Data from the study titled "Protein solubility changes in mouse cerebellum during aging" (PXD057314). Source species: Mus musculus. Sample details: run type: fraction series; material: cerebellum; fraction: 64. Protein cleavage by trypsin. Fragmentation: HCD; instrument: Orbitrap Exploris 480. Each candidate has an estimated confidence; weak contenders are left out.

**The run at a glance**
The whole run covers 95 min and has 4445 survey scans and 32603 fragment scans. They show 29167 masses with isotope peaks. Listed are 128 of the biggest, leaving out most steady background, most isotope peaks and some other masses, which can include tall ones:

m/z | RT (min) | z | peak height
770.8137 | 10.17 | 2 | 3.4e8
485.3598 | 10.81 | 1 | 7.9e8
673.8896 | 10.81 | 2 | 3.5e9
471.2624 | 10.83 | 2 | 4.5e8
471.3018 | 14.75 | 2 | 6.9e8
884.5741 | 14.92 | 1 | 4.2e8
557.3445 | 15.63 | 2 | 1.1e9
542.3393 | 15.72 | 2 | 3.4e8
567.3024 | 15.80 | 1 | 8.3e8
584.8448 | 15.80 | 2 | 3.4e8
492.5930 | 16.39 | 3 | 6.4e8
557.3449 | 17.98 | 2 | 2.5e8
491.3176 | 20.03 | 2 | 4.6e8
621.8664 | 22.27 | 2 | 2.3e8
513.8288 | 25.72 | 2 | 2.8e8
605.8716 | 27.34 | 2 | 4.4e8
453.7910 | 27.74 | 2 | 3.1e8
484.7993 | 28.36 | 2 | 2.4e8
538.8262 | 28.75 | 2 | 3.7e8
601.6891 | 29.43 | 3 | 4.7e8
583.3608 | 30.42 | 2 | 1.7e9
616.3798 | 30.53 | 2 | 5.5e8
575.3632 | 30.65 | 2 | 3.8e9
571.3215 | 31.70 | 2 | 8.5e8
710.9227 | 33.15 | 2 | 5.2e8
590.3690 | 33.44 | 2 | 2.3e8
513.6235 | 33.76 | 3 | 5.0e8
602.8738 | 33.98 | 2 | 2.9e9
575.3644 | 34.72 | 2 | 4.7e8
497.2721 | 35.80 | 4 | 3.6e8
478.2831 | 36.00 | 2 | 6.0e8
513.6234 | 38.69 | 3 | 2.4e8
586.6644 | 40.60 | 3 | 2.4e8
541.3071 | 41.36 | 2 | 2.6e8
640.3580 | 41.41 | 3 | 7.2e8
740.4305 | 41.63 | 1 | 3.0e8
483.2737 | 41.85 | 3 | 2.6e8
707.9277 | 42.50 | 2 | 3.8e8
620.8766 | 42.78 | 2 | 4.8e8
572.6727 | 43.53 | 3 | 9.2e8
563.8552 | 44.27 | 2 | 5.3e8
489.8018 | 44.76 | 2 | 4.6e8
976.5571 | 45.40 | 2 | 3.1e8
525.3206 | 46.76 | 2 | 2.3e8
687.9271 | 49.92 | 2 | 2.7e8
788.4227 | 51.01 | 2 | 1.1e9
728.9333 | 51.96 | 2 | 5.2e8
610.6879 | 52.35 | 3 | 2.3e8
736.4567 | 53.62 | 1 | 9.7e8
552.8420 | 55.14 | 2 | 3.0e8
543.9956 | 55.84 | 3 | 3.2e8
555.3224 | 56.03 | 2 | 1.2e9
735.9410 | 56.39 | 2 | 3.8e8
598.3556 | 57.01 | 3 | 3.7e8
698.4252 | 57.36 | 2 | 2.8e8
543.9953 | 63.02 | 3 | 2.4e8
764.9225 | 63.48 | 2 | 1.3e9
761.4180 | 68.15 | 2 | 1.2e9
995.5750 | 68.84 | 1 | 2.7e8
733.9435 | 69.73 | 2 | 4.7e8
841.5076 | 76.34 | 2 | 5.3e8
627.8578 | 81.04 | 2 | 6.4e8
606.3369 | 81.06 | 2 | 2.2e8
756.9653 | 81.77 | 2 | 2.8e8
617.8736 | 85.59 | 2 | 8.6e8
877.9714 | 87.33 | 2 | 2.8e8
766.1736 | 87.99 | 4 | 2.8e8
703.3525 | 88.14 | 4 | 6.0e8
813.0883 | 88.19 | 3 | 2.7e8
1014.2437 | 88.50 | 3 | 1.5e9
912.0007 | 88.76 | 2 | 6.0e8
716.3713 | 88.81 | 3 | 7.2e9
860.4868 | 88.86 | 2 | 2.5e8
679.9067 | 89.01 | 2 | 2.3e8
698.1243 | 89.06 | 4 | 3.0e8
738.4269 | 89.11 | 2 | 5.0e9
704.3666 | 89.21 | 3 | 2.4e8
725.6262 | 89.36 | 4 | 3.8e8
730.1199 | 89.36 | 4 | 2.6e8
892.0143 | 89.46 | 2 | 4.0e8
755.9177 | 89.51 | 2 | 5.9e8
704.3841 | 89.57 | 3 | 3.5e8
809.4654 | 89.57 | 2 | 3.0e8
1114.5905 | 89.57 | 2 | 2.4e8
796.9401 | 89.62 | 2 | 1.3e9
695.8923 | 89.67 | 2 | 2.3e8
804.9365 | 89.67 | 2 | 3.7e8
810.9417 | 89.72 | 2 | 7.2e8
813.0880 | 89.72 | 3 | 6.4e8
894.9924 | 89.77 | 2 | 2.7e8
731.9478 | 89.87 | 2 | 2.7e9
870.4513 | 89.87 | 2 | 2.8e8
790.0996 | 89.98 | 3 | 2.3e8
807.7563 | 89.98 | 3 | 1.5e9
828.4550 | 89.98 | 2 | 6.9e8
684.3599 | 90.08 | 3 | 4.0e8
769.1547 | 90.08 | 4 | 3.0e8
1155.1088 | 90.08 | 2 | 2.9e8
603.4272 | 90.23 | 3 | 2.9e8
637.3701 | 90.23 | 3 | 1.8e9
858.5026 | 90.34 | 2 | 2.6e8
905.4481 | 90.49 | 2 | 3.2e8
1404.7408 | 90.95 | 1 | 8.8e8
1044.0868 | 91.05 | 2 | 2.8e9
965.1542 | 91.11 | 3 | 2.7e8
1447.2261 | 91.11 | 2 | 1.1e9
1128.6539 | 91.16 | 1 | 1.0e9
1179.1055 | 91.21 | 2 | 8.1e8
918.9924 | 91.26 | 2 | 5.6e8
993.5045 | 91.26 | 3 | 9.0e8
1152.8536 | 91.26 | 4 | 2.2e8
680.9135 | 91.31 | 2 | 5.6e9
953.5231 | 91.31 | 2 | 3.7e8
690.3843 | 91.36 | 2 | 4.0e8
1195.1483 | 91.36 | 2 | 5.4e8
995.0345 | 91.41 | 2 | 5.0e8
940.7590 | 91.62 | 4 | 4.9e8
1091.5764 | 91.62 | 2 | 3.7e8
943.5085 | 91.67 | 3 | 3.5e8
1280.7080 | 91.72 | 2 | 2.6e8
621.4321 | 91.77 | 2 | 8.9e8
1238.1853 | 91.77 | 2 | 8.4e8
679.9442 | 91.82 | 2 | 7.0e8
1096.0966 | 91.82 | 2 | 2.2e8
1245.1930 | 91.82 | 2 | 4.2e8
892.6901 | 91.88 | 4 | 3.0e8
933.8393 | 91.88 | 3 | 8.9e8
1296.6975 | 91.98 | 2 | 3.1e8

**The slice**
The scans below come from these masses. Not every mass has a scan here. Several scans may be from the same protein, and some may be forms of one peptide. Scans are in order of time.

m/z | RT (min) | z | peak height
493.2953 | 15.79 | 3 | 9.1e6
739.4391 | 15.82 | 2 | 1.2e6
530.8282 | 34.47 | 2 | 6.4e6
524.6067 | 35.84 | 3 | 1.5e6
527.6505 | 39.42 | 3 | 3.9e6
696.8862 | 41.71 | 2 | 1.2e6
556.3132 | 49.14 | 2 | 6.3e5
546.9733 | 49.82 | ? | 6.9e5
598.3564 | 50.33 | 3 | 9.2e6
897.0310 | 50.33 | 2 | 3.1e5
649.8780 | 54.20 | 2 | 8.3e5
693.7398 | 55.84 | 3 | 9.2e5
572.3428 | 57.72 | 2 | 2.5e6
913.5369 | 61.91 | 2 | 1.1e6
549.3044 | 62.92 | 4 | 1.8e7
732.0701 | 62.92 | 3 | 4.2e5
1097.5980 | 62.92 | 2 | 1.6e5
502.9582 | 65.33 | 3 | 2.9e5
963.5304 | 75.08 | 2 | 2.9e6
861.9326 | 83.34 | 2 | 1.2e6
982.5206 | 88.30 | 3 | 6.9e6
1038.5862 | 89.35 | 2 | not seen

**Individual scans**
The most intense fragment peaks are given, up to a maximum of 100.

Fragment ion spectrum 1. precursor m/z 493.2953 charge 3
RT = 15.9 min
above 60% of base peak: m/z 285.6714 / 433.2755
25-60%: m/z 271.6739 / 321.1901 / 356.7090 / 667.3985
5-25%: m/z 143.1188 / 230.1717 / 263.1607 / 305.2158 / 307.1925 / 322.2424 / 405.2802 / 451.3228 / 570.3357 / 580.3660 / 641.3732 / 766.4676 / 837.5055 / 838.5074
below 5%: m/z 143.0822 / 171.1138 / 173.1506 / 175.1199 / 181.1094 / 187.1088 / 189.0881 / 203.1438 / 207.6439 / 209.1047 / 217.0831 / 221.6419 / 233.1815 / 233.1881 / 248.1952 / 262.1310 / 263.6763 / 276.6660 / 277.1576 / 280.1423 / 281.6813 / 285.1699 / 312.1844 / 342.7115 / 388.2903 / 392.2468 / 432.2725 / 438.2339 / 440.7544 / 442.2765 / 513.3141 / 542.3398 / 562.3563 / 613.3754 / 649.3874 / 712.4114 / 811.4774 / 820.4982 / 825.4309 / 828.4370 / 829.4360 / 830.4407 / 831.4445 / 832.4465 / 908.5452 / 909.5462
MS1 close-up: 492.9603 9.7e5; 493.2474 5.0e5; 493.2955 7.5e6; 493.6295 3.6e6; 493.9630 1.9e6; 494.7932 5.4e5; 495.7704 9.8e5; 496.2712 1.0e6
Marked peaks: 451.3228 (y(1) +K[TMTpro]); 580.3660 (y(2) +E); 667.3985 (y(3) +S); 766.4676 (y(4) +V); 837.5055 (y(5) +A); 908.5452 (y(6) +A); 433.2755 (b(1) +[TMTpro]-Q); 570.3357 (b(2) +H); 285.6714 (b(2)^2); 641.3732 (b(3) +A); 321.1901 (b(3)^2); 712.4114 (b(4) +A); 356.7090 (b(4)^2); 811.4774 (b(5) +V); 562.3563 (y(2)-H2O); 281.6813 (y(2)-H2O^2); 649.3874 (y(3)-H2O); 276.6660 (b(2)-H2O^2); 277.1576 (b(2)-NH3^2); 312.1844 (b(3)-H2O^2); 440.7544 (b(6)-H2O^2); 405.2802 (a(1)); 542.3398 (a(2)); 613.3754 (a(3)); 143.0822 (internal AA); 143.1188 (internal AV-CO); 171.1138 (internal AV); 181.1094 (internal HA-CO); 187.1088 (internal VS); 189.0881 (internal SE-CO); 209.1047 (internal HA); 217.0831 (internal SE); 280.1423 (internal HAA); 305.2158 (cleaved tag); 838.5074 (y(5) M+1)
Best match: [TMTpro]-QHAAVSEK[TMTpro], high
From: Sister chromatid cohesion protein PDS5 homolog B (Pds5b, Q4VA53)

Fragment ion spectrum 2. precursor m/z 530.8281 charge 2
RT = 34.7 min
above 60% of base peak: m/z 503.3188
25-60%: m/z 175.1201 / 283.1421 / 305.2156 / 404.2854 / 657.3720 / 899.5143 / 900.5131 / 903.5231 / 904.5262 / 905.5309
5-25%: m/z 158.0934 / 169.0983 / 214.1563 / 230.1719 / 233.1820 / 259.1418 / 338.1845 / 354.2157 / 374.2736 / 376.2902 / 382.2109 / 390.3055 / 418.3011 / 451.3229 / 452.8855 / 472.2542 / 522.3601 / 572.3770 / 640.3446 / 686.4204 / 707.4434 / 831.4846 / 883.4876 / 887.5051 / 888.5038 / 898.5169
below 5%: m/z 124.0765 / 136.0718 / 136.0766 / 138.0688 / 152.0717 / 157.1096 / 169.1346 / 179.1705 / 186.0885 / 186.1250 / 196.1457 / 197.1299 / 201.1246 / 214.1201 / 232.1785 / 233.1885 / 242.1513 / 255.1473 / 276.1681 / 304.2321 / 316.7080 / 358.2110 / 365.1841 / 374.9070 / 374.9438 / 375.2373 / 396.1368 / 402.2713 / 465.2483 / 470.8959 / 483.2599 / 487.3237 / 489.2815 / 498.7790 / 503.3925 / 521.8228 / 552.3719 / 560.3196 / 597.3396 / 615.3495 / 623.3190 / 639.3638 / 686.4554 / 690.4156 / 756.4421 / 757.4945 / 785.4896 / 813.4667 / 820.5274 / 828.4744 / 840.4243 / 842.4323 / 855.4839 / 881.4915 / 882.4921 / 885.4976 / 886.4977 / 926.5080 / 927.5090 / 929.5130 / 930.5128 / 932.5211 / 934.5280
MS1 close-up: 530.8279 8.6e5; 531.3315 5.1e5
Marked peaks: 175.1201 (y(1) +R); 276.1681 (y(2) +T); 375.2373 (y(3) +V); 489.2815 (y(4) +N); 560.3196 (y(5) +A); 657.3720 (y(6) +P); 404.2854 (b(1) +[TMTpro]-V); 572.3770 (b(3) +PA); 686.4204 (b(4) +N); 785.4896 (b(5) +V); 157.1096 (y(1)-H2O); 158.0934 (y(1)-NH3); 259.1418 (y(2)-NH3); 358.2110 (y(3)-NH3); 472.2542 (y(4)-NH3); 639.3638 (y(6)-H2O); 640.3446 (y(6)-NH3); 376.2902 (a(1)); 757.4945 (a(5)); 521.8228 (parent-H2O^2); 283.1421 (internal PAN); 382.2109 (internal PANV); 483.2599 (internal PANVT); 305.2156 (cleaved tag)
Best match: [TMTpro]-VPANVTR, high
From: Epidermal growth factor receptor kinase substrate 8 (Eps8, Q08509)

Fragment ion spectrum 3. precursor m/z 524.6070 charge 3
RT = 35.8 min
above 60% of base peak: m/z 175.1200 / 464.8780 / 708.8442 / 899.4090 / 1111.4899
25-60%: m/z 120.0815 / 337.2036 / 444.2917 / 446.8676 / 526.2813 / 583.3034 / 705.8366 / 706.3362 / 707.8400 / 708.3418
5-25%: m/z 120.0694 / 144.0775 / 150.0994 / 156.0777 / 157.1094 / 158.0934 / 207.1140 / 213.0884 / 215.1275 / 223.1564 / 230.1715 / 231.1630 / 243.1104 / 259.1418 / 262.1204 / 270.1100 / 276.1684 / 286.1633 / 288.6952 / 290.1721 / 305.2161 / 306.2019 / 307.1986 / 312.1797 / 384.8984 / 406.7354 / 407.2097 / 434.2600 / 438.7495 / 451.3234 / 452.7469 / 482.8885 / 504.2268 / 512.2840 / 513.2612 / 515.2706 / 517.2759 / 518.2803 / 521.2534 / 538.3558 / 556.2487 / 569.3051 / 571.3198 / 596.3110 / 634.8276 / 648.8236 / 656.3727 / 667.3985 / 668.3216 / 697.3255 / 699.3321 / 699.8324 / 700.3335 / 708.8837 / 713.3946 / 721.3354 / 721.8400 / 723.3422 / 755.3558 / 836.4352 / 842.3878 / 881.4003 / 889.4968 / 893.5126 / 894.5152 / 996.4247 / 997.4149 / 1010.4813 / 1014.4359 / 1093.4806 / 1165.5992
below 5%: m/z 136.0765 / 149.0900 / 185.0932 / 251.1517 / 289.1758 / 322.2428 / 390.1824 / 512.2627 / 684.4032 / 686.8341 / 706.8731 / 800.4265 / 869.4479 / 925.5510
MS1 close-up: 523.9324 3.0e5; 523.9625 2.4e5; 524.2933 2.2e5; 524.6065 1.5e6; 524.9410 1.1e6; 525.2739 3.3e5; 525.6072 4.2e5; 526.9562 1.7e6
Marked peaks: 175.1200 (y(1) +R); 276.1684 (y(2) +T); 407.2097 (y(3) +M); 521.2534 (y(4) +N); 668.3216 (y(5) +F); 755.3558 (y(6) +S); 842.3878 (y(7) +S); 899.4090 (y(8) +G); 1014.4359 (y(9) +D); 1111.4899 (y(10) +P); 556.2487 (y(10)^2); 231.1630 (b(1)^2 +[TMTpro]-R); 337.2036 (b(3)^2 +PD); 452.7469 (b(6)^2 +GSS); 526.2813 (b(7)^2 +F); 1165.5992 (b(8) +N); 583.3034 (b(8)^2); 648.8236 (b(9)^2 +M); 157.1094 (y(1)-H2O); 158.0934 (y(1)-NH3); 259.1418 (y(2)-NH3); 390.1824 (y(3)-NH3); 504.2268 (y(4)-NH3); 881.4003 (y(8)-H2O); 996.4247 (y(9)-H2O); 997.4149 (y(9)-NH3); 1093.4806 (y(10)-H2O); 656.3727 (b(3)-NH3); 713.3946 (b(4)-NH3); 800.4265 (b(5)-NH3); 517.2759 (b(7)-H2O^2); 185.0932 (internal PD-CO); 213.0884 (internal PD); 262.1204 (internal FN); 270.1100 (internal PDG); 120.0815 (immonium F); 305.2161 (cleaved tag)
Best match: [TMTpro]-RPDGSSFNMTR, high
From: Fructose-bisphosphate aldolase (Aldoa, A6ZI44)

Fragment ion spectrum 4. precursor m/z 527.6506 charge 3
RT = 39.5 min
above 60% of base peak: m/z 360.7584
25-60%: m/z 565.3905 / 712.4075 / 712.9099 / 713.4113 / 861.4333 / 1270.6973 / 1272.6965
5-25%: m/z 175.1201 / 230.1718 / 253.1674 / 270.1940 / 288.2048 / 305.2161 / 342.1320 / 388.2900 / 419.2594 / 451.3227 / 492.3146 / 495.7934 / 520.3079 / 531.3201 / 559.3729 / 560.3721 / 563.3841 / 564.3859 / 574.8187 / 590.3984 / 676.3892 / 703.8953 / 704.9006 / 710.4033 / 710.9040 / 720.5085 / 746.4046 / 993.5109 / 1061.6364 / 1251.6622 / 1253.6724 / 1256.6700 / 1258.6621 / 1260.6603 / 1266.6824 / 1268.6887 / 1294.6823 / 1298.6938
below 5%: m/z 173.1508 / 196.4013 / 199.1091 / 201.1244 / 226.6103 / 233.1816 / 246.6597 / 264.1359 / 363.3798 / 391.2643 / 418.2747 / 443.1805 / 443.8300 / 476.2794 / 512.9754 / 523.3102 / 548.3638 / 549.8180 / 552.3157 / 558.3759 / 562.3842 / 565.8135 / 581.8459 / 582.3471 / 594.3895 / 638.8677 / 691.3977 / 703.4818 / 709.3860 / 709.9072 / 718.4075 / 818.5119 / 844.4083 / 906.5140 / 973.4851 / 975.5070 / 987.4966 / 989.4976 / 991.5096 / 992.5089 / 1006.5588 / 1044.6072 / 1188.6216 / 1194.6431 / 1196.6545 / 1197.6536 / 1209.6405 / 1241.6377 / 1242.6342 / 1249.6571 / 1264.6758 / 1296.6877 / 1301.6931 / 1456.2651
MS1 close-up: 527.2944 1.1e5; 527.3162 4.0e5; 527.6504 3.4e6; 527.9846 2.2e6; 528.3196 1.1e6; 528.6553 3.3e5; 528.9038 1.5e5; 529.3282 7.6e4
Marked peaks: 451.3227 (y(1) +K[TMTpro]); 720.5085 (y(3) +LR); 360.7584 (y(3)^2); 418.2747 (y(4)^2 +D); 1061.6364 (y(6) +PE); 531.3201 (y(6)^2); 581.8459 (y(7)^2 +T); 419.2594 (b(1) +[TMTpro]-N); 520.3079 (b(2) +T); 746.4046 (b(4) +PE); 861.4333 (b(5) +D); 565.8135 (b(7)^2 +LR); 590.3984 (y(2)-NH3); 703.4818 (y(3)-NH3); 818.5119 (y(4)-NH3); 1044.6072 (y(6)-NH3); 844.4083 (b(5)-NH3); 391.2643 (a(1)); 492.3146 (a(2)); 718.4075 (a(4)); 342.1320 (internal PED); 443.1805 (internal TPED); 305.2161 (cleaved tag); 582.3471 (y(7)^2 M+1)
Best match: [TMTpro]-NTPEDLRK[TMTpro], fairly high
From: Homeobox protein cut-like 1 (Cux1, P53564)

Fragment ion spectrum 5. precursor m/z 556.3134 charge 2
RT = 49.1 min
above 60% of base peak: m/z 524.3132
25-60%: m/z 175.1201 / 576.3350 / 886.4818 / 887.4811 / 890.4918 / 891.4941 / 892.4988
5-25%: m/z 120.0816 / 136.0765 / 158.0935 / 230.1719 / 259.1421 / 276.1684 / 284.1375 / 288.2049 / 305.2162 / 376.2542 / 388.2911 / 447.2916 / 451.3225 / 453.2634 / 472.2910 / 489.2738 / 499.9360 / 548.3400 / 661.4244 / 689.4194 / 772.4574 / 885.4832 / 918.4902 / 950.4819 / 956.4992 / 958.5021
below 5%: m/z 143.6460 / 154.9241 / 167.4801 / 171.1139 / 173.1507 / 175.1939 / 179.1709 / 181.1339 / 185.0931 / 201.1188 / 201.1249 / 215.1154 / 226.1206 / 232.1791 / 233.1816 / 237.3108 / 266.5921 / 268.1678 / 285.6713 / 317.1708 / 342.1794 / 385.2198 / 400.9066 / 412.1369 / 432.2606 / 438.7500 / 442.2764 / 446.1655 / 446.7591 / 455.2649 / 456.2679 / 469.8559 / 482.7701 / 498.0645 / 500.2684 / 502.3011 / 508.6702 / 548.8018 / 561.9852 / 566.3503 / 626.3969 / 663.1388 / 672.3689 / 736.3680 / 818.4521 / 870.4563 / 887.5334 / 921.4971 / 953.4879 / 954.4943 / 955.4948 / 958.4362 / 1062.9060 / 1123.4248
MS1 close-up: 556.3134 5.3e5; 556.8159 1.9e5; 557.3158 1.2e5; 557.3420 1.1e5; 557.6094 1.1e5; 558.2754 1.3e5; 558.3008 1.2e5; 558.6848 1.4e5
Marked peaks: 175.1201 (y(1) +R); 276.1684 (y(2) +T); 736.3680 (y(6)); 376.2542 (b(1) +[TMTpro]-A); 447.2916 (b(2) +A); 576.3350 (b(3) +E); 689.4194 (b(4) +L); 158.0935 (y(1)-NH3); 259.1421 (y(2)-NH3); 472.2910 (y(4)-CH4SO); 672.3689 (y(6)-CH4SO); 772.4574 (b(5)-CH4SO); 818.4521 (b(5)-H2O); 548.3400 (a(3)); 661.4244 (a(4)); 524.3132 (parent-CH4SO^2); 305.2162 (cleaved tag)
Best match: [TMTpro]-AAELM[Oxidation]TR, high
From: Afadin (Afdn, Q9QZQ1)

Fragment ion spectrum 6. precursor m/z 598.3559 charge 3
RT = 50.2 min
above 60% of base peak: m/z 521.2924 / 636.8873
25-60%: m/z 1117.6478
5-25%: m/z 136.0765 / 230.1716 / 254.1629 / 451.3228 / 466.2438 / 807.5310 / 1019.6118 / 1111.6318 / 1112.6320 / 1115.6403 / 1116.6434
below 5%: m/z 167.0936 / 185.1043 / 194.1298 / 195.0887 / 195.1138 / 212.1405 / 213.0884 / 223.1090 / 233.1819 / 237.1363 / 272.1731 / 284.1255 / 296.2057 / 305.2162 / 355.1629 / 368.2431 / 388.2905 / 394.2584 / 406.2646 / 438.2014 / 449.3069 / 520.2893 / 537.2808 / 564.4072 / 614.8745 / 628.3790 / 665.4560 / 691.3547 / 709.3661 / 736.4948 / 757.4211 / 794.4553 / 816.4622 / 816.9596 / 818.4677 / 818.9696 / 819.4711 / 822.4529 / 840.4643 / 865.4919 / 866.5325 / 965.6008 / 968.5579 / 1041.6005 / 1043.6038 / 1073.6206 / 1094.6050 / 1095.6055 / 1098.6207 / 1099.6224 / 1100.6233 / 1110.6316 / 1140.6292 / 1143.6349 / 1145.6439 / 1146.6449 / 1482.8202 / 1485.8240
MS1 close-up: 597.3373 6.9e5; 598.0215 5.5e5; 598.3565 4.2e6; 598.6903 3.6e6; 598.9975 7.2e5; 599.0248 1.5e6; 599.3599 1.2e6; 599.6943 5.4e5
Marked peaks: 451.3228 (y(1) +K[TMTpro]); 564.4072 (y(2) +I); 665.4560 (y(3) +T); 736.4948 (y(4) +A); 807.5310 (y(5) +A); 1019.6118 (y(7) +PD); 636.8873 (y(9)^2 +PR); 406.2646 (b(1) +[TMTpro]-T); 521.2924 (b(2) +D); 628.3790 (y(9)-NH3^2); 757.4211 (b(4)-NH3); 213.0884 (internal DP); 254.1629 (internal PR); 284.1255 (internal PDA); 355.1629 (internal PDAA); 466.2438 (internal DPRP); 537.2808 (internal PRPDA); 305.2162 (cleaved tag)
Best match: [TMTpro]-TDPRPDAATIK[TMTpro], high
From: Tripeptidyl-peptidase 2 (Tpp2, Q64514)

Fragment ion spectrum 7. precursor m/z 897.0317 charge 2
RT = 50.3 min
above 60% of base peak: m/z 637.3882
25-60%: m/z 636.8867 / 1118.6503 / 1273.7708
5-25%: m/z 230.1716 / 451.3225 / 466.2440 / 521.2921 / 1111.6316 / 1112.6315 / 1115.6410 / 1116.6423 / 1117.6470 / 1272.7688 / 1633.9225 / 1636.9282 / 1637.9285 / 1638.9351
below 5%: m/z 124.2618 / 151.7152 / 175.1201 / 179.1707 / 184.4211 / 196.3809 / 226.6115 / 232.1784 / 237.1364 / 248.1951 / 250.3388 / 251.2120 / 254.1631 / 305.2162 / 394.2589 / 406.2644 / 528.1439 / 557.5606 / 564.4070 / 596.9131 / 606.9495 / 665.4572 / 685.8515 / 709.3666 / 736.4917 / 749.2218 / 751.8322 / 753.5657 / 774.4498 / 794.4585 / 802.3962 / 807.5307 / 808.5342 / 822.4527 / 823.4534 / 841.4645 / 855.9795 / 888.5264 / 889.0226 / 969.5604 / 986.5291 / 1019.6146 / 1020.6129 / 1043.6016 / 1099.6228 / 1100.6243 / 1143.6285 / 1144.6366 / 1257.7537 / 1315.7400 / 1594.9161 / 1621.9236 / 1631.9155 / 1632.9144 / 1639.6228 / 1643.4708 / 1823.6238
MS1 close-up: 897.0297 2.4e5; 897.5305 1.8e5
Same neutral mass as scan 6, at another charge and at about the same time. The peaks in common include that scan's b(2), y(1), y(2), y(3), y(4), y(5), y(7) and y(9)^2.
Marked peaks: 451.3225 (y(1) +K[TMTpro]); 564.4070 (y(2) +I); 665.4572 (y(3) +T); 736.4917 (y(4) +A); 807.5307 (y(5) +A); 1019.6146 (y(7) +PD); 1272.7688 (y(9) +PR); 636.8867 (y(9)^2); 406.2644 (b(1) +[TMTpro]-T); 521.2921 (b(2) +D); 774.4498 (b(4) +PR); 986.5291 (b(6) +PD); 305.2162 (cleaved tag); 1020.6129 (y(7) M+1)
Best match: [TMTpro]-TDPRPDAATIK[TMTpro], high
From: Tripeptidyl-peptidase 2 (Tpp2, Q64514)

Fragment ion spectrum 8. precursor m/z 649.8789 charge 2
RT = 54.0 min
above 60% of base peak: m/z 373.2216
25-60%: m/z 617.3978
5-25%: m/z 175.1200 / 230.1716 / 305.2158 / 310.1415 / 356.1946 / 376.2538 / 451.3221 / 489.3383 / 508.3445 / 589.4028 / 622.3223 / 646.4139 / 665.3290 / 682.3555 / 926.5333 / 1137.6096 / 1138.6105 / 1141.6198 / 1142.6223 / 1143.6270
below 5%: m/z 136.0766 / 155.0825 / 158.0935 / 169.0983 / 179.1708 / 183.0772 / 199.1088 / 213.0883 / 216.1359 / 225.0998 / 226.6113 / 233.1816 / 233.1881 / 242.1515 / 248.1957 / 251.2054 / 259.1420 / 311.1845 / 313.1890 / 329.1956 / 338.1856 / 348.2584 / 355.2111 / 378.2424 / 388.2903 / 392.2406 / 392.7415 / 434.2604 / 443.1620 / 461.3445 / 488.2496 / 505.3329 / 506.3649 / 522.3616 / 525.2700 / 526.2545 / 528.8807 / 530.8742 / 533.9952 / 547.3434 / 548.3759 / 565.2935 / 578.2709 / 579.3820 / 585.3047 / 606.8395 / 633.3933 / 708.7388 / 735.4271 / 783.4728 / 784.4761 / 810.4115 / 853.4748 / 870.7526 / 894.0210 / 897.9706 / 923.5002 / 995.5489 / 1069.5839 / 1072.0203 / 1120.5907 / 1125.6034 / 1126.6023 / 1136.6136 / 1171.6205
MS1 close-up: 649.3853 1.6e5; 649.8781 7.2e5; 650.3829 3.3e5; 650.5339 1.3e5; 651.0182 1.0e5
Marked peaks: 175.1200 (y(1) +R); 373.2216 (y(3) +PT); 488.2496 (y(4) +D); 585.3047 (y(5) +P); 682.3555 (y(6) +P); 810.4115 (y(7) +Q); 923.5002 (y(8) +L); 376.2538 (b(1) +[TMTpro]-A); 489.3383 (b(2) +L); 617.3978 (b(3) +Q); 926.5333 (b(6) +PPD); 158.0935 (y(1)-NH3); 259.1420 (y(2)-NH3); 355.2111 (y(3)-H2O); 356.1946 (y(3)-NH3); 665.3290 (y(6)-NH3); 348.2584 (a(1)); 461.3445 (a(2)); 589.4028 (a(3)); 199.1088 (internal PT); 213.0883 (internal PD); 242.1515 (internal LQ); 310.1415 (internal PPD); 305.2158 (cleaved tag)
Best match: [TMTpro]-ALQPPDPTR, high
From: Iron-sulfur cluster co-chaperone protein HscB (Hscb, Q8K3A0)

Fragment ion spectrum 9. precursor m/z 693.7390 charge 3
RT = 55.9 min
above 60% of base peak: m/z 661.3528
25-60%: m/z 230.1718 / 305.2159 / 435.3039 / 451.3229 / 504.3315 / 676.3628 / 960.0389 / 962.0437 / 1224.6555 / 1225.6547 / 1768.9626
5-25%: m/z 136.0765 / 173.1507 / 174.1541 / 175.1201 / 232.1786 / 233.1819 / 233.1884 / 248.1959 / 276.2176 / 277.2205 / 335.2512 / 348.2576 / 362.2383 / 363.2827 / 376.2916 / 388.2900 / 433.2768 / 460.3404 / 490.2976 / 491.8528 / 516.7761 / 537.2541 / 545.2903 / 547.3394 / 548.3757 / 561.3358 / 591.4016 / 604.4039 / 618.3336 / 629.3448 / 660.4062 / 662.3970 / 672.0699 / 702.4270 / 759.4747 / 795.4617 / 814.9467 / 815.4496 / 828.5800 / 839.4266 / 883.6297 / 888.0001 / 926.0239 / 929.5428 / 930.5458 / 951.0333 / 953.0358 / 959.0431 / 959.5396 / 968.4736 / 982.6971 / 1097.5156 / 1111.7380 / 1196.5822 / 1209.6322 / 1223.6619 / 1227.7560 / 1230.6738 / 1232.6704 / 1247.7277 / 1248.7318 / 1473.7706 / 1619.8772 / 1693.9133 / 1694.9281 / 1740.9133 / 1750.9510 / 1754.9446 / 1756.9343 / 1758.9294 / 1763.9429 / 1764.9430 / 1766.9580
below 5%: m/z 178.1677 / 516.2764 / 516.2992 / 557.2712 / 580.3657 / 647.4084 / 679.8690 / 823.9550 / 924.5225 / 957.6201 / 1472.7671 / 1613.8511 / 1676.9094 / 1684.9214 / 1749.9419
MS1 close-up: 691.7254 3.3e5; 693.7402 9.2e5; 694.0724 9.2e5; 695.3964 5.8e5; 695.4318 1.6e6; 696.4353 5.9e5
Marked peaks: 451.3229 (y(1) +K[TMTpro]); 883.6297 (y(2) +K[TMTpro]); 982.6971 (y(3) +V); 491.8528 (y(3)^2); 1111.7380 (y(4) +E); 702.4270 (y(6)^2 +YE); 795.4617 (y(8)^2 +AD); 362.2383 (b(1) +[TMTpro]-G); 490.2976 (b(2) +Q); 561.3358 (b(3) +A); 676.3628 (b(4) +D); 839.4266 (b(5) +Y); 968.4736 (b(6) +E); 1097.5156 (b(7) +E); 1196.5822 (b(8) +V); 814.9467 (b(9)^2 +K[TMTpro]); 136.0765 (immonium Y); 305.2159 (cleaved tag); 815.4496 (b(9)^2 M+1)
Best match: [TMTpro]-GQADYEEVK[TMTpro]K[TMTpro], high
From: Homeobox protein cut-like 1 (Cux1, P53564)

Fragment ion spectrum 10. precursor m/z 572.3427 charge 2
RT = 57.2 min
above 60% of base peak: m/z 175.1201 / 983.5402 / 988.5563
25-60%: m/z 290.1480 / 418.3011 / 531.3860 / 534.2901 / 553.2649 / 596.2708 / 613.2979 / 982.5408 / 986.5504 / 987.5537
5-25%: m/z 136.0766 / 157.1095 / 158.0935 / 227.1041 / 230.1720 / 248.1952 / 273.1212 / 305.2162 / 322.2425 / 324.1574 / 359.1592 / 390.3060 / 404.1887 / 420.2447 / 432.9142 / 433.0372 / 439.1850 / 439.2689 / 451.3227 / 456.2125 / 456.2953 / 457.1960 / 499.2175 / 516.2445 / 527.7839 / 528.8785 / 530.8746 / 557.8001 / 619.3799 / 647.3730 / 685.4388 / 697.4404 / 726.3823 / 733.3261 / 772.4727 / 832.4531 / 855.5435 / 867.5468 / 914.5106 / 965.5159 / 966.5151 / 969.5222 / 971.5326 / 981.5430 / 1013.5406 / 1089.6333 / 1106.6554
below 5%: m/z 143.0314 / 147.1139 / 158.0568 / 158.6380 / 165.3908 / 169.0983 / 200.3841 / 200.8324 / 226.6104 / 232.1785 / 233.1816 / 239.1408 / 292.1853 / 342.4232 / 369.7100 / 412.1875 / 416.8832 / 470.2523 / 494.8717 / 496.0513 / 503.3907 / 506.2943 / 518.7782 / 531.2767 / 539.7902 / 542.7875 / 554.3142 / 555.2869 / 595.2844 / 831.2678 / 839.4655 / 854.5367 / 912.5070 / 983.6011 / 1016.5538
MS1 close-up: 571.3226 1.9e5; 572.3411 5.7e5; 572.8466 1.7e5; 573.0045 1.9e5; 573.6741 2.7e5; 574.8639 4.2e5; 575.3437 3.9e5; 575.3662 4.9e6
Marked peaks: 175.1201 (y(1) +R); 290.1480 (y(2) +D); 516.2445 (y(4) +PE); 613.2979 (y(5) +P); 726.3823 (y(6) +L); 418.3011 (b(1) +[TMTpro]-I); 531.3860 (b(2) +L); 854.5367 (b(5) +PPE); 157.1095 (y(1)-H2O); 158.0935 (y(1)-NH3); 273.1212 (y(2)-NH3); 499.2175 (y(4)-NH3); 595.2844 (y(5)-H2O); 596.2708 (y(5)-NH3); 390.3060 (a(1)); 503.3907 (a(2)); 324.1574 (internal PPE); 439.1850 (internal PPED); 305.2162 (cleaved tag)
Best match: [TMTpro]-ILPPEDR, fairly high
From: NADH dehydrogenase [ubiquinone] 1 alpha subcomplex assembly factor 4 (Ndufaf4, Q9D1H6)

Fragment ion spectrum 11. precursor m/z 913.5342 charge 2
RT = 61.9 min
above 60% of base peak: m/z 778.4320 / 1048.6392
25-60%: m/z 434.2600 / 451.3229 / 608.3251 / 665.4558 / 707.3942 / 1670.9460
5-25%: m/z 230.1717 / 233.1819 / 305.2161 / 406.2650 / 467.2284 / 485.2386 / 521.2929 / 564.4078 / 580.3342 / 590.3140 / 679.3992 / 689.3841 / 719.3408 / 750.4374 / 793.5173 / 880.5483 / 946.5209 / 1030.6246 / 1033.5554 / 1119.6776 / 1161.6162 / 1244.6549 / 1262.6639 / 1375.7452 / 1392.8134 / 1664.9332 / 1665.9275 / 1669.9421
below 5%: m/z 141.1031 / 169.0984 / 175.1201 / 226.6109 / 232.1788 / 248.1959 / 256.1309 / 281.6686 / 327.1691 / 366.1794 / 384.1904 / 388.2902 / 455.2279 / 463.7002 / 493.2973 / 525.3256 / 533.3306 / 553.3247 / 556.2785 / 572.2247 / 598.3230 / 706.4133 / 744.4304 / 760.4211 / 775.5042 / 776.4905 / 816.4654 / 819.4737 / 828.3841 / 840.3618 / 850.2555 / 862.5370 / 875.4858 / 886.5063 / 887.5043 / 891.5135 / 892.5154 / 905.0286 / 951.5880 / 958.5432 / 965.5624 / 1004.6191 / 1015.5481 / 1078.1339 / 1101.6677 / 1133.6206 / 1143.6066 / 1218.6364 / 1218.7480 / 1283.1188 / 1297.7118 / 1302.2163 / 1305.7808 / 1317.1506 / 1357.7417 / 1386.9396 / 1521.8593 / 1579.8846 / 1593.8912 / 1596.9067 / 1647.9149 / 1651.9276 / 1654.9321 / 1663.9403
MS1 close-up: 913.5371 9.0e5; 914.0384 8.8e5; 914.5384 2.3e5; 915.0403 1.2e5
Marked peaks: 451.3229 (y(1) +K[TMTpro]); 564.4078 (y(2) +I); 665.4558 (y(3) +T); 793.5173 (y(4) +Q); 880.5483 (y(5) +S); 951.5880 (y(6) +A); 1048.6392 (y(7) +P); 1119.6776 (y(8) +A); 1218.7480 (y(9) +V); 1305.7808 (y(10) +S); 1392.8134 (y(11) +S); 434.2600 (b(1) +[TMTpro]-E); 521.2929 (b(2) +S); 608.3251 (b(3) +S); 707.3942 (b(4) +V); 778.4320 (b(5) +A); 875.4858 (b(6) +P); 946.5209 (b(7) +A); 1033.5554 (b(8) +S); 1161.6162 (b(9) +Q); 1262.6639 (b(10) +T); 1375.7452 (b(11) +I); 775.5042 (y(4)-H2O); 776.4905 (y(4)-NH3); 862.5370 (y(5)-H2O); 1030.6246 (y(7)-H2O); 1101.6677 (y(8)-H2O); 590.3140 (b(3)-H2O); 689.3841 (b(4)-H2O); 760.4211 (b(5)-H2O); 1015.5481 (b(8)-H2O); 1143.6066 (b(9)-H2O); 1244.6549 (b(10)-H2O); 1357.7417 (b(11)-H2O); 406.2650 (a(1)); 493.2973 (a(2)); 580.3342 (a(3)); 679.3992 (a(4)); 750.4374 (a(5)); 1133.6206 (a(9)); 905.0286 (parent-NH3^2); 141.1031 (internal AP-CO); 169.0984 (internal AP); 256.1309 (internal PAS); 327.1691 (internal APAS); 384.1904 (internal PASQ); 485.2386 (internal PASQT); 598.3230 (internal PASQTI); 305.2161 (cleaved tag)
Best match: [TMTpro]-ESSVAPASQTIK[TMTpro], high
From: Suppressor of IKBKE 1 (Sike1, Q9CPR7)

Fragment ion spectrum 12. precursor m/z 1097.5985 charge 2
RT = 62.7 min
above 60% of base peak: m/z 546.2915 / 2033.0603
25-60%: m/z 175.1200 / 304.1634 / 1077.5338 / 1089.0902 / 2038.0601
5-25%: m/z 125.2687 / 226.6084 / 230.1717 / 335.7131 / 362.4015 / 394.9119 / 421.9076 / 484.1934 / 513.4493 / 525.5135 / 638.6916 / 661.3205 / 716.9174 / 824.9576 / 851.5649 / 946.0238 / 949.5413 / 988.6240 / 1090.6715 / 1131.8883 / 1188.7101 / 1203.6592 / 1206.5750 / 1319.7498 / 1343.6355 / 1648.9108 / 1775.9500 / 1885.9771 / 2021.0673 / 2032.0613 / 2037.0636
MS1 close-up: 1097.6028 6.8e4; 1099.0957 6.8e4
Marked peaks: 175.1200 (y(1) +R); 304.1634 (y(2) +E); 546.2915 (y(4) +LE); 661.3205 (y(5) +D); 1077.5338 (y(9)); 1206.5750 (y(10) +E); 1343.6355 (y(11) +H); 1775.9500 (y(12) +K[TMTpro]); 851.5649 (b(2) +[TMTpro]-NK[TMTpro]); 988.6240 (b(3) +H); 1188.7101 (b(5) +EA); 1319.7498 (b(6) +M); 716.9174 (b(7)^2 +I); 1648.9108 (b(9) +TD); 824.9576 (b(9)^2); 946.0238 (b(11)^2 +LE); 1089.0902 (parent-NH3^2)
Best match: [TMTpro]-NK[TMTpro]HEAMITDLEER, high
From: Myosin-9 (Myh9, Q8VDD5)

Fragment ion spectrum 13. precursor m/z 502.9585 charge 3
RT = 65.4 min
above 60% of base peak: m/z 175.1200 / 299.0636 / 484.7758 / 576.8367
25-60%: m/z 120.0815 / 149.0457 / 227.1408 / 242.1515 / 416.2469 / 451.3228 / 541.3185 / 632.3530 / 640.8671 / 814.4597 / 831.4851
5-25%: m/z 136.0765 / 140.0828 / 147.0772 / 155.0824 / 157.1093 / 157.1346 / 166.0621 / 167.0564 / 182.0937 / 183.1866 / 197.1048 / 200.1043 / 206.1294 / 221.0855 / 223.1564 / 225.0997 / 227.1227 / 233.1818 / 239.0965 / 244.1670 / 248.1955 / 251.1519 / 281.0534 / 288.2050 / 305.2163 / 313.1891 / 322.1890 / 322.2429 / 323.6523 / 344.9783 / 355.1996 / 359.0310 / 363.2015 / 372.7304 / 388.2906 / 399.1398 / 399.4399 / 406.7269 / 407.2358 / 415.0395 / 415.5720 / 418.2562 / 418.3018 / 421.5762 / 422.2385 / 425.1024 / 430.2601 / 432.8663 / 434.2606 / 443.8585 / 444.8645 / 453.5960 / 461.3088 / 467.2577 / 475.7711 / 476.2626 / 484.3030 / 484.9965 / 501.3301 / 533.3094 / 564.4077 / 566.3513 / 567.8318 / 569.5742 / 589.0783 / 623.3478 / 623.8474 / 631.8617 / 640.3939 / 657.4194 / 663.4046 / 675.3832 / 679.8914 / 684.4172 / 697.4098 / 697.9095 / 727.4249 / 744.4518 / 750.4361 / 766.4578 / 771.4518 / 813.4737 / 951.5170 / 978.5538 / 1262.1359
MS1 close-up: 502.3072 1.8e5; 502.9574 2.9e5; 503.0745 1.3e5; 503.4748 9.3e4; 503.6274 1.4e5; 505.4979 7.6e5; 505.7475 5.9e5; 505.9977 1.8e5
Marked peaks: 175.1200 (y(1) +R); 501.3301 (y(4) +GLR); 657.4194 (y(6) +GV); 744.4518 (y(7) +S); 372.7304 (y(7)^2); 831.4851 (y(8) +S); 416.2469 (y(8)^2); 484.7758 (y(9)^2 +H); 541.3185 (y(10)^2 +L); 576.8367 (y(11)^2 +A); 640.8671 (y(12)^2 +Q); 697.4098 (y(13)^2 +L); 227.1408 (b(2) +[Acetyl]-AL); 355.1996 (b(3) +Q); 157.1093 (y(1)-H2O); 484.3030 (y(4)-NH3); 640.3939 (y(6)-NH3); 727.4249 (y(7)-NH3); 813.4737 (y(8)-H2O); 814.4597 (y(8)-NH3); 951.5170 (y(9)-NH3); 475.7711 (y(9)-H2O^2); 476.2626 (y(9)-NH3^2); 567.8318 (y(11)-H2O^2); 631.8617 (y(12)-H2O^2); 632.3530 (y(12)-NH3^2); 197.1048 (internal HS-CO); 200.1043 (internal QA); 223.1564 (internal LH-CO); 225.0997 (internal HS); 242.1515 (internal LQ); 251.1519 (internal LH); 313.1891 (internal LQA); 322.1890 (internal ALH); 697.9095 (y(13)^2 M+1)
Best match: [Acetyl]-ALQALHSSGVGLRR, high
From: Phosphatidate cytidylyltransferase, mitochondrial (Tamm41, Q3TUH1)

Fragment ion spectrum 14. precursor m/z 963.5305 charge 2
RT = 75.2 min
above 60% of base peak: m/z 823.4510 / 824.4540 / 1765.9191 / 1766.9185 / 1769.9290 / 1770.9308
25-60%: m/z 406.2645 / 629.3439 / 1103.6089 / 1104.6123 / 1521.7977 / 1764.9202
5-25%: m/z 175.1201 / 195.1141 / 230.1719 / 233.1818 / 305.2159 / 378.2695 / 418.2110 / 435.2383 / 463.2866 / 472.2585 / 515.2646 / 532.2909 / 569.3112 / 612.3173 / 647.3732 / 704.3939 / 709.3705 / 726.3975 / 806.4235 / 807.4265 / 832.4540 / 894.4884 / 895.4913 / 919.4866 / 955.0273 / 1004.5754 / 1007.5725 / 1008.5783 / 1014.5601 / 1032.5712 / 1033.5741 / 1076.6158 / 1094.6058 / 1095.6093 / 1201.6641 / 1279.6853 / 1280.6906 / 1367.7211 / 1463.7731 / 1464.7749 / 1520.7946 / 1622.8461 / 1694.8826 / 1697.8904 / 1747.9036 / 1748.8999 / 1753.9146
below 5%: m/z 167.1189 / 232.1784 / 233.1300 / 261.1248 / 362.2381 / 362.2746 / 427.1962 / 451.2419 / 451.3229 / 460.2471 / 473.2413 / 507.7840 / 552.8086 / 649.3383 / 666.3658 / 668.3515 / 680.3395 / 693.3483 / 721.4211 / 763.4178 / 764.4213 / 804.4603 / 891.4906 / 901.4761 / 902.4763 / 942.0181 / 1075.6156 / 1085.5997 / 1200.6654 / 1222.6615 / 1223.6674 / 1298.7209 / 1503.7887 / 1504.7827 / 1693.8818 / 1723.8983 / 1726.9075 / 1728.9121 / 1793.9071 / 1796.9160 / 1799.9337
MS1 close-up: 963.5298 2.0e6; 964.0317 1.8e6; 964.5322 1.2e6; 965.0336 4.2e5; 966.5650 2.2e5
Marked peaks: 175.1201 (y(1) +R); 435.2383 (y(3) +PY); 532.2909 (y(4) +P); 629.3439 (y(5) +P); 726.3975 (y(6) +P); 823.4510 (y(7) +P); 894.4884 (y(8) +A); 1007.5725 (y(9) +L); 1094.6058 (y(10) +S); 1222.6615 (y(11) +Q); 1279.6853 (y(12) +G); 1463.7731 (y(14) +PS); 1520.7946 (y(15) +G); 406.2645 (b(1) +[TMTpro]-T); 463.2866 (b(2) +G); 647.3732 (b(4) +PS); 704.3939 (b(5) +G); 832.4540 (b(6) +Q); 919.4866 (b(7) +S); 1032.5712 (b(8) +L); 1103.6089 (b(9) +A); 1200.6654 (b(10) +P); 418.2110 (y(3)-NH3); 515.2646 (y(4)-NH3); 612.3173 (y(5)-NH3); 709.3705 (y(6)-NH3); 806.4235 (y(7)-NH3); 901.4761 (b(7)-H2O); 1014.5601 (b(8)-H2O); 1085.5997 (b(9)-H2O); 1280.6906 (b(11)-NH3); 378.2695 (a(1)); 804.4603 (a(6)); 891.4906 (a(7)); 1004.5754 (a(8)); 1075.6156 (a(9)); 649.3383 (internal PPPPPY); 305.2159 (cleaved tag); 824.4540 (y(7) M+1); 895.4913 (y(8) M+1); 902.4763 (b(7)-H2O M+1); 1033.5741 (b(8) M+1); 1104.6123 (b(9) M+1); 1201.6641 (b(10) M+1); 1223.6674 (y(11) M+1)
Best match: [TMTpro]-TGPSGQSLAPPPPPYR, high
From: WAS/WASL-interacting protein family member 2 (Wipf2, Q6PEV3)

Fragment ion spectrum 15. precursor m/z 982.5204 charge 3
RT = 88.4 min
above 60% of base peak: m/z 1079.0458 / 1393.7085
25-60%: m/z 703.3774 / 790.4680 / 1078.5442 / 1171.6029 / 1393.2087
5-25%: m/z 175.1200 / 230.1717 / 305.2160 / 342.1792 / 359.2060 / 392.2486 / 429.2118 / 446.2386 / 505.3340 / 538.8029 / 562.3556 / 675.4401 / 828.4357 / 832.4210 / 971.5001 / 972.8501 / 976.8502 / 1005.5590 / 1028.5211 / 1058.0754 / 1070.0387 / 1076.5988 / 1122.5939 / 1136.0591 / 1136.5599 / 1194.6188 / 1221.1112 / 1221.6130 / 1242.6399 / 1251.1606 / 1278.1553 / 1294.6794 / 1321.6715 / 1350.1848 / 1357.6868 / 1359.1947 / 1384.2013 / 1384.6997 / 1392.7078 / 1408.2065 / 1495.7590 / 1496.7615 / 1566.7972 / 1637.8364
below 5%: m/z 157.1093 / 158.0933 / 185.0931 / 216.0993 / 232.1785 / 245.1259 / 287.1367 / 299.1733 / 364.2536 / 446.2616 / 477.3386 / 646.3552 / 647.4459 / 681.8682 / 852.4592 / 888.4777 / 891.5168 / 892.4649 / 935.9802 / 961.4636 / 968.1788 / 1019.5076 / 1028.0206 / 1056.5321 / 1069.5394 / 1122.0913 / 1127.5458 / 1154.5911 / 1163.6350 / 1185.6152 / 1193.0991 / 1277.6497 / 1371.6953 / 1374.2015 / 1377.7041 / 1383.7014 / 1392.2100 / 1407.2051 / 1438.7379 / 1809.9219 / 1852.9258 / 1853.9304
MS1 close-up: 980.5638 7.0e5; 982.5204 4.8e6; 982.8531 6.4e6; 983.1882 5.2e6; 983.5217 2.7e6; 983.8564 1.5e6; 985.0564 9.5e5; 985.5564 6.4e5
Marked peaks: 175.1200 (y(1) +R); 359.2060 (y(3) +PS); 446.2386 (y(4) +S); 646.3552 (y(6) +SL); 703.3774 (y(7) +G); 832.4210 (y(8) +E); 961.4636 (y(9) +E); 1171.6029 (y(11) +PL); 1242.6399 (y(12) +A); 1028.0206 (y(21)^2); 1078.5442 (y(22)^2 +T); 1136.0591 (y(23)^2 +D); 1221.1112 (y(25)^2 +GL); 1277.6497 (y(26)^2 +L); 392.2486 (b(1) +[TMTpro]-S); 505.3340 (b(2) +L); 562.3556 (b(3) +G); 675.4401 (b(4) +L); 790.4680 (b(5) +D); 891.5168 (b(6) +T); 1005.5590 (b(7) +N); 1076.5988 (b(8) +A); 1163.6350 (b(9) +S); 852.4592 (b(15)^2); 1122.0913 (b(20)^2); 157.1093 (y(1)-H2O); 158.0933 (y(1)-NH3); 245.1259 (y(2)-NH3); 342.1792 (y(3)-NH3); 429.2118 (y(4)-NH3); 1056.5321 (y(10)-H2O); 1438.7379 (y(14)-NH3); 1495.7590 (y(15)-NH3); 1566.7972 (y(16)-NH3); 1637.8364 (y(17)-NH3); 1852.9258 (y(19)-NH3); 1019.5076 (y(21)-NH3^2); 1069.5394 (y(22)-H2O^2); 1070.0387 (y(22)-NH3^2); 1127.5458 (y(23)-NH3^2); 1377.7041 (b(26)-NH3^2); 364.2536 (a(1)); 477.3386 (a(2)); 647.4459 (a(4)); 976.8502 (parent-NH3^3); 185.0931 (internal SP); 216.0993 (internal TN); 287.1367 (internal TNA); 305.2160 (cleaved tag); 1028.5211 (y(21)^2 M+1); 1079.0458 (y(22)^2 M+1); 1122.5939 (b(20)^2 M+1); 1136.5599 (y(23)^2 M+1); 1496.7615 (y(15)-NH3 M+1); 1853.9304 (y(19)-NH3 M+1)
Best match: [TMTpro]-SLGLDTNASQAAGGRAPLEEGSLSPSR, high
From: Raftlin-2 (Rftn2, Q8CHX7)

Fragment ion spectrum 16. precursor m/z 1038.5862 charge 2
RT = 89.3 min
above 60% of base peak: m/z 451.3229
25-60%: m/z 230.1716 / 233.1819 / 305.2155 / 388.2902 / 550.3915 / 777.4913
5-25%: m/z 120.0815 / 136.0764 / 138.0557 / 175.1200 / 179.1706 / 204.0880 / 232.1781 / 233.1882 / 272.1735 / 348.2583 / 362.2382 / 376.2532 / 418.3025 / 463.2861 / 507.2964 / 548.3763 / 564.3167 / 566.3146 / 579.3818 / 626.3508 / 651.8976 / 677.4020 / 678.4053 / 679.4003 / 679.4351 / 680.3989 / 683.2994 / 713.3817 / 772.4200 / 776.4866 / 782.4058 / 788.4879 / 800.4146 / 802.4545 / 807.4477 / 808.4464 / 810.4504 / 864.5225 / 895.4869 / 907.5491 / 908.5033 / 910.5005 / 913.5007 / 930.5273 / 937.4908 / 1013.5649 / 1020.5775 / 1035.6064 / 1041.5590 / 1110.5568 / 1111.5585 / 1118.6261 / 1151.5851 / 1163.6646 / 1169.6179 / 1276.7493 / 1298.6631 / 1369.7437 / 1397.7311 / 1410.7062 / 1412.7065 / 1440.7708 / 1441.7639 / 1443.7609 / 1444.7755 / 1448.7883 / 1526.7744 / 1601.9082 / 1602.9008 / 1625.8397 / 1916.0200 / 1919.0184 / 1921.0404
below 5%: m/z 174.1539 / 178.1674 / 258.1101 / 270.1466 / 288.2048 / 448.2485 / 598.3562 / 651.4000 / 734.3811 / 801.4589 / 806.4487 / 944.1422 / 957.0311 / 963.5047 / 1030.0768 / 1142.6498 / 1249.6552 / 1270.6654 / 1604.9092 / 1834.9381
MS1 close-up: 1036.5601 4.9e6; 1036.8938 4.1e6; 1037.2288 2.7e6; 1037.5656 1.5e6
Marked peaks: 451.3229 (y(1) +K[TMTpro]); 550.3915 (y(2) +V); 679.4351 (y(3) +E); 907.5491 (y(5) +EV); 1035.6064 (y(6) +Q); 1163.6646 (y(7) +Q); 1276.7493 (y(8) +L); 807.4477 (y(11)^2 +YSS); 362.2382 (b(1) +[TMTpro]-G); 463.2861 (b(2) +T); 626.3508 (b(3) +Y); 713.3817 (b(4) +S); 800.4146 (b(5) +S); 913.5007 (b(6) +L); 1041.5590 (b(7) +Q); 1169.6179 (b(8) +Q); 1298.6631 (b(9) +E); 1397.7311 (b(10) +V); 1526.7744 (b(11) +E); 1625.8397 (b(12) +V); 782.4058 (b(5)-H2O); 895.4869 (b(6)-H2O); 598.3562 (a(3)); 772.4200 (a(5)); 1013.5649 (a(7)); 1270.6654 (a(9)); 1369.7437 (a(10)); 1030.0768 (parent-NH3^2); 136.0764 (immonium Y); 305.2155 (cleaved tag)
Best match: [TMTpro]-GTYSSLQQEVEVK[TMTpro], high
From: Kinesin-like protein KIF3C (Kif3c, O35066)

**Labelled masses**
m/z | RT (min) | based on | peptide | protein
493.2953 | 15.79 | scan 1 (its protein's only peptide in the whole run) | [TMTpro]-QHAAVSEK[TMTpro] | Pds5b (rests on one peptide)
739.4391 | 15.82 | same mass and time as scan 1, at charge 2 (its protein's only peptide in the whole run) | [TMTpro]-QHAAVSEK[TMTpro] | Pds5b (rests on one peptide)
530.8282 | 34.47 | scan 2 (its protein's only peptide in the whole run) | [TMTpro]-VPANVTR | Eps8 (rests on one peptide)
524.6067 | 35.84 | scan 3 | [TMTpro]-RPDGSSFNMTR | Aldoa
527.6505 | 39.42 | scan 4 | [TMTpro]-NTPEDLRK[TMTpro] | Cux1
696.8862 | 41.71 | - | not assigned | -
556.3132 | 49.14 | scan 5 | [TMTpro]-AAELM[Oxidation]TR | Afdn
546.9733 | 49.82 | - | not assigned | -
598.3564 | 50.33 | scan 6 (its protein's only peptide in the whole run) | [TMTpro]-TDPRPDAATIK[TMTpro] | Tpp2 (rests on one peptide)
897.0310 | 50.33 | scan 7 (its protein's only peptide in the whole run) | [TMTpro]-TDPRPDAATIK[TMTpro] | Tpp2 (rests on one peptide)
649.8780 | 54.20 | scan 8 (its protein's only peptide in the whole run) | [TMTpro]-ALQPPDPTR | Hscb (rests on one peptide)
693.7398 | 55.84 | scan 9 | [TMTpro]-GQADYEEVK[TMTpro]K[TMTpro] | Cux1
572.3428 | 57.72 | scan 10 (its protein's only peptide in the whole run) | [TMTpro]-ILPPEDR | Ndufaf4 (rests on one peptide)
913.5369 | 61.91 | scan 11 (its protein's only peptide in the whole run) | [TMTpro]-ESSVAPASQTIK[TMTpro] | Sike1 (rests on one peptide)
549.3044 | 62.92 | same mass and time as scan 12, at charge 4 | [TMTpro]-NK[TMTpro]HEAMITDLEER | Myh9
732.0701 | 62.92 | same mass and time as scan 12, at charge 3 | [TMTpro]-NK[TMTpro]HEAMITDLEER | Myh9
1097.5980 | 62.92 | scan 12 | [TMTpro]-NK[TMTpro]HEAMITDLEER | Myh9
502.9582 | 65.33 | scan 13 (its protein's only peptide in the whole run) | [Acetyl]-ALQALHSSGVGLRR | Tamm41 (rests on one peptide)
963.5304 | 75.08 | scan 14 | [TMTpro]-TGPSGQSLAPPPPPYR | Wipf2
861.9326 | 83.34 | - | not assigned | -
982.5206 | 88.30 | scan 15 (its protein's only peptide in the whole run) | [TMTpro]-SLGLDTNASQAAGGRAPLEEGSLSPSR | Rftn2 (rests on one peptide)
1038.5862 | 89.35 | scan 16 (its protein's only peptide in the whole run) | [TMTpro]-GTYSSLQQEVEVK[TMTpro] | Kif3c (rests on one peptide)

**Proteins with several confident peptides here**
- Scans 4 and 9: 2 peptides of Homeobox protein cut-like 1 (Cux1, P53564). These scans cover residues 44-51 and 345-354 of its 1515 residues.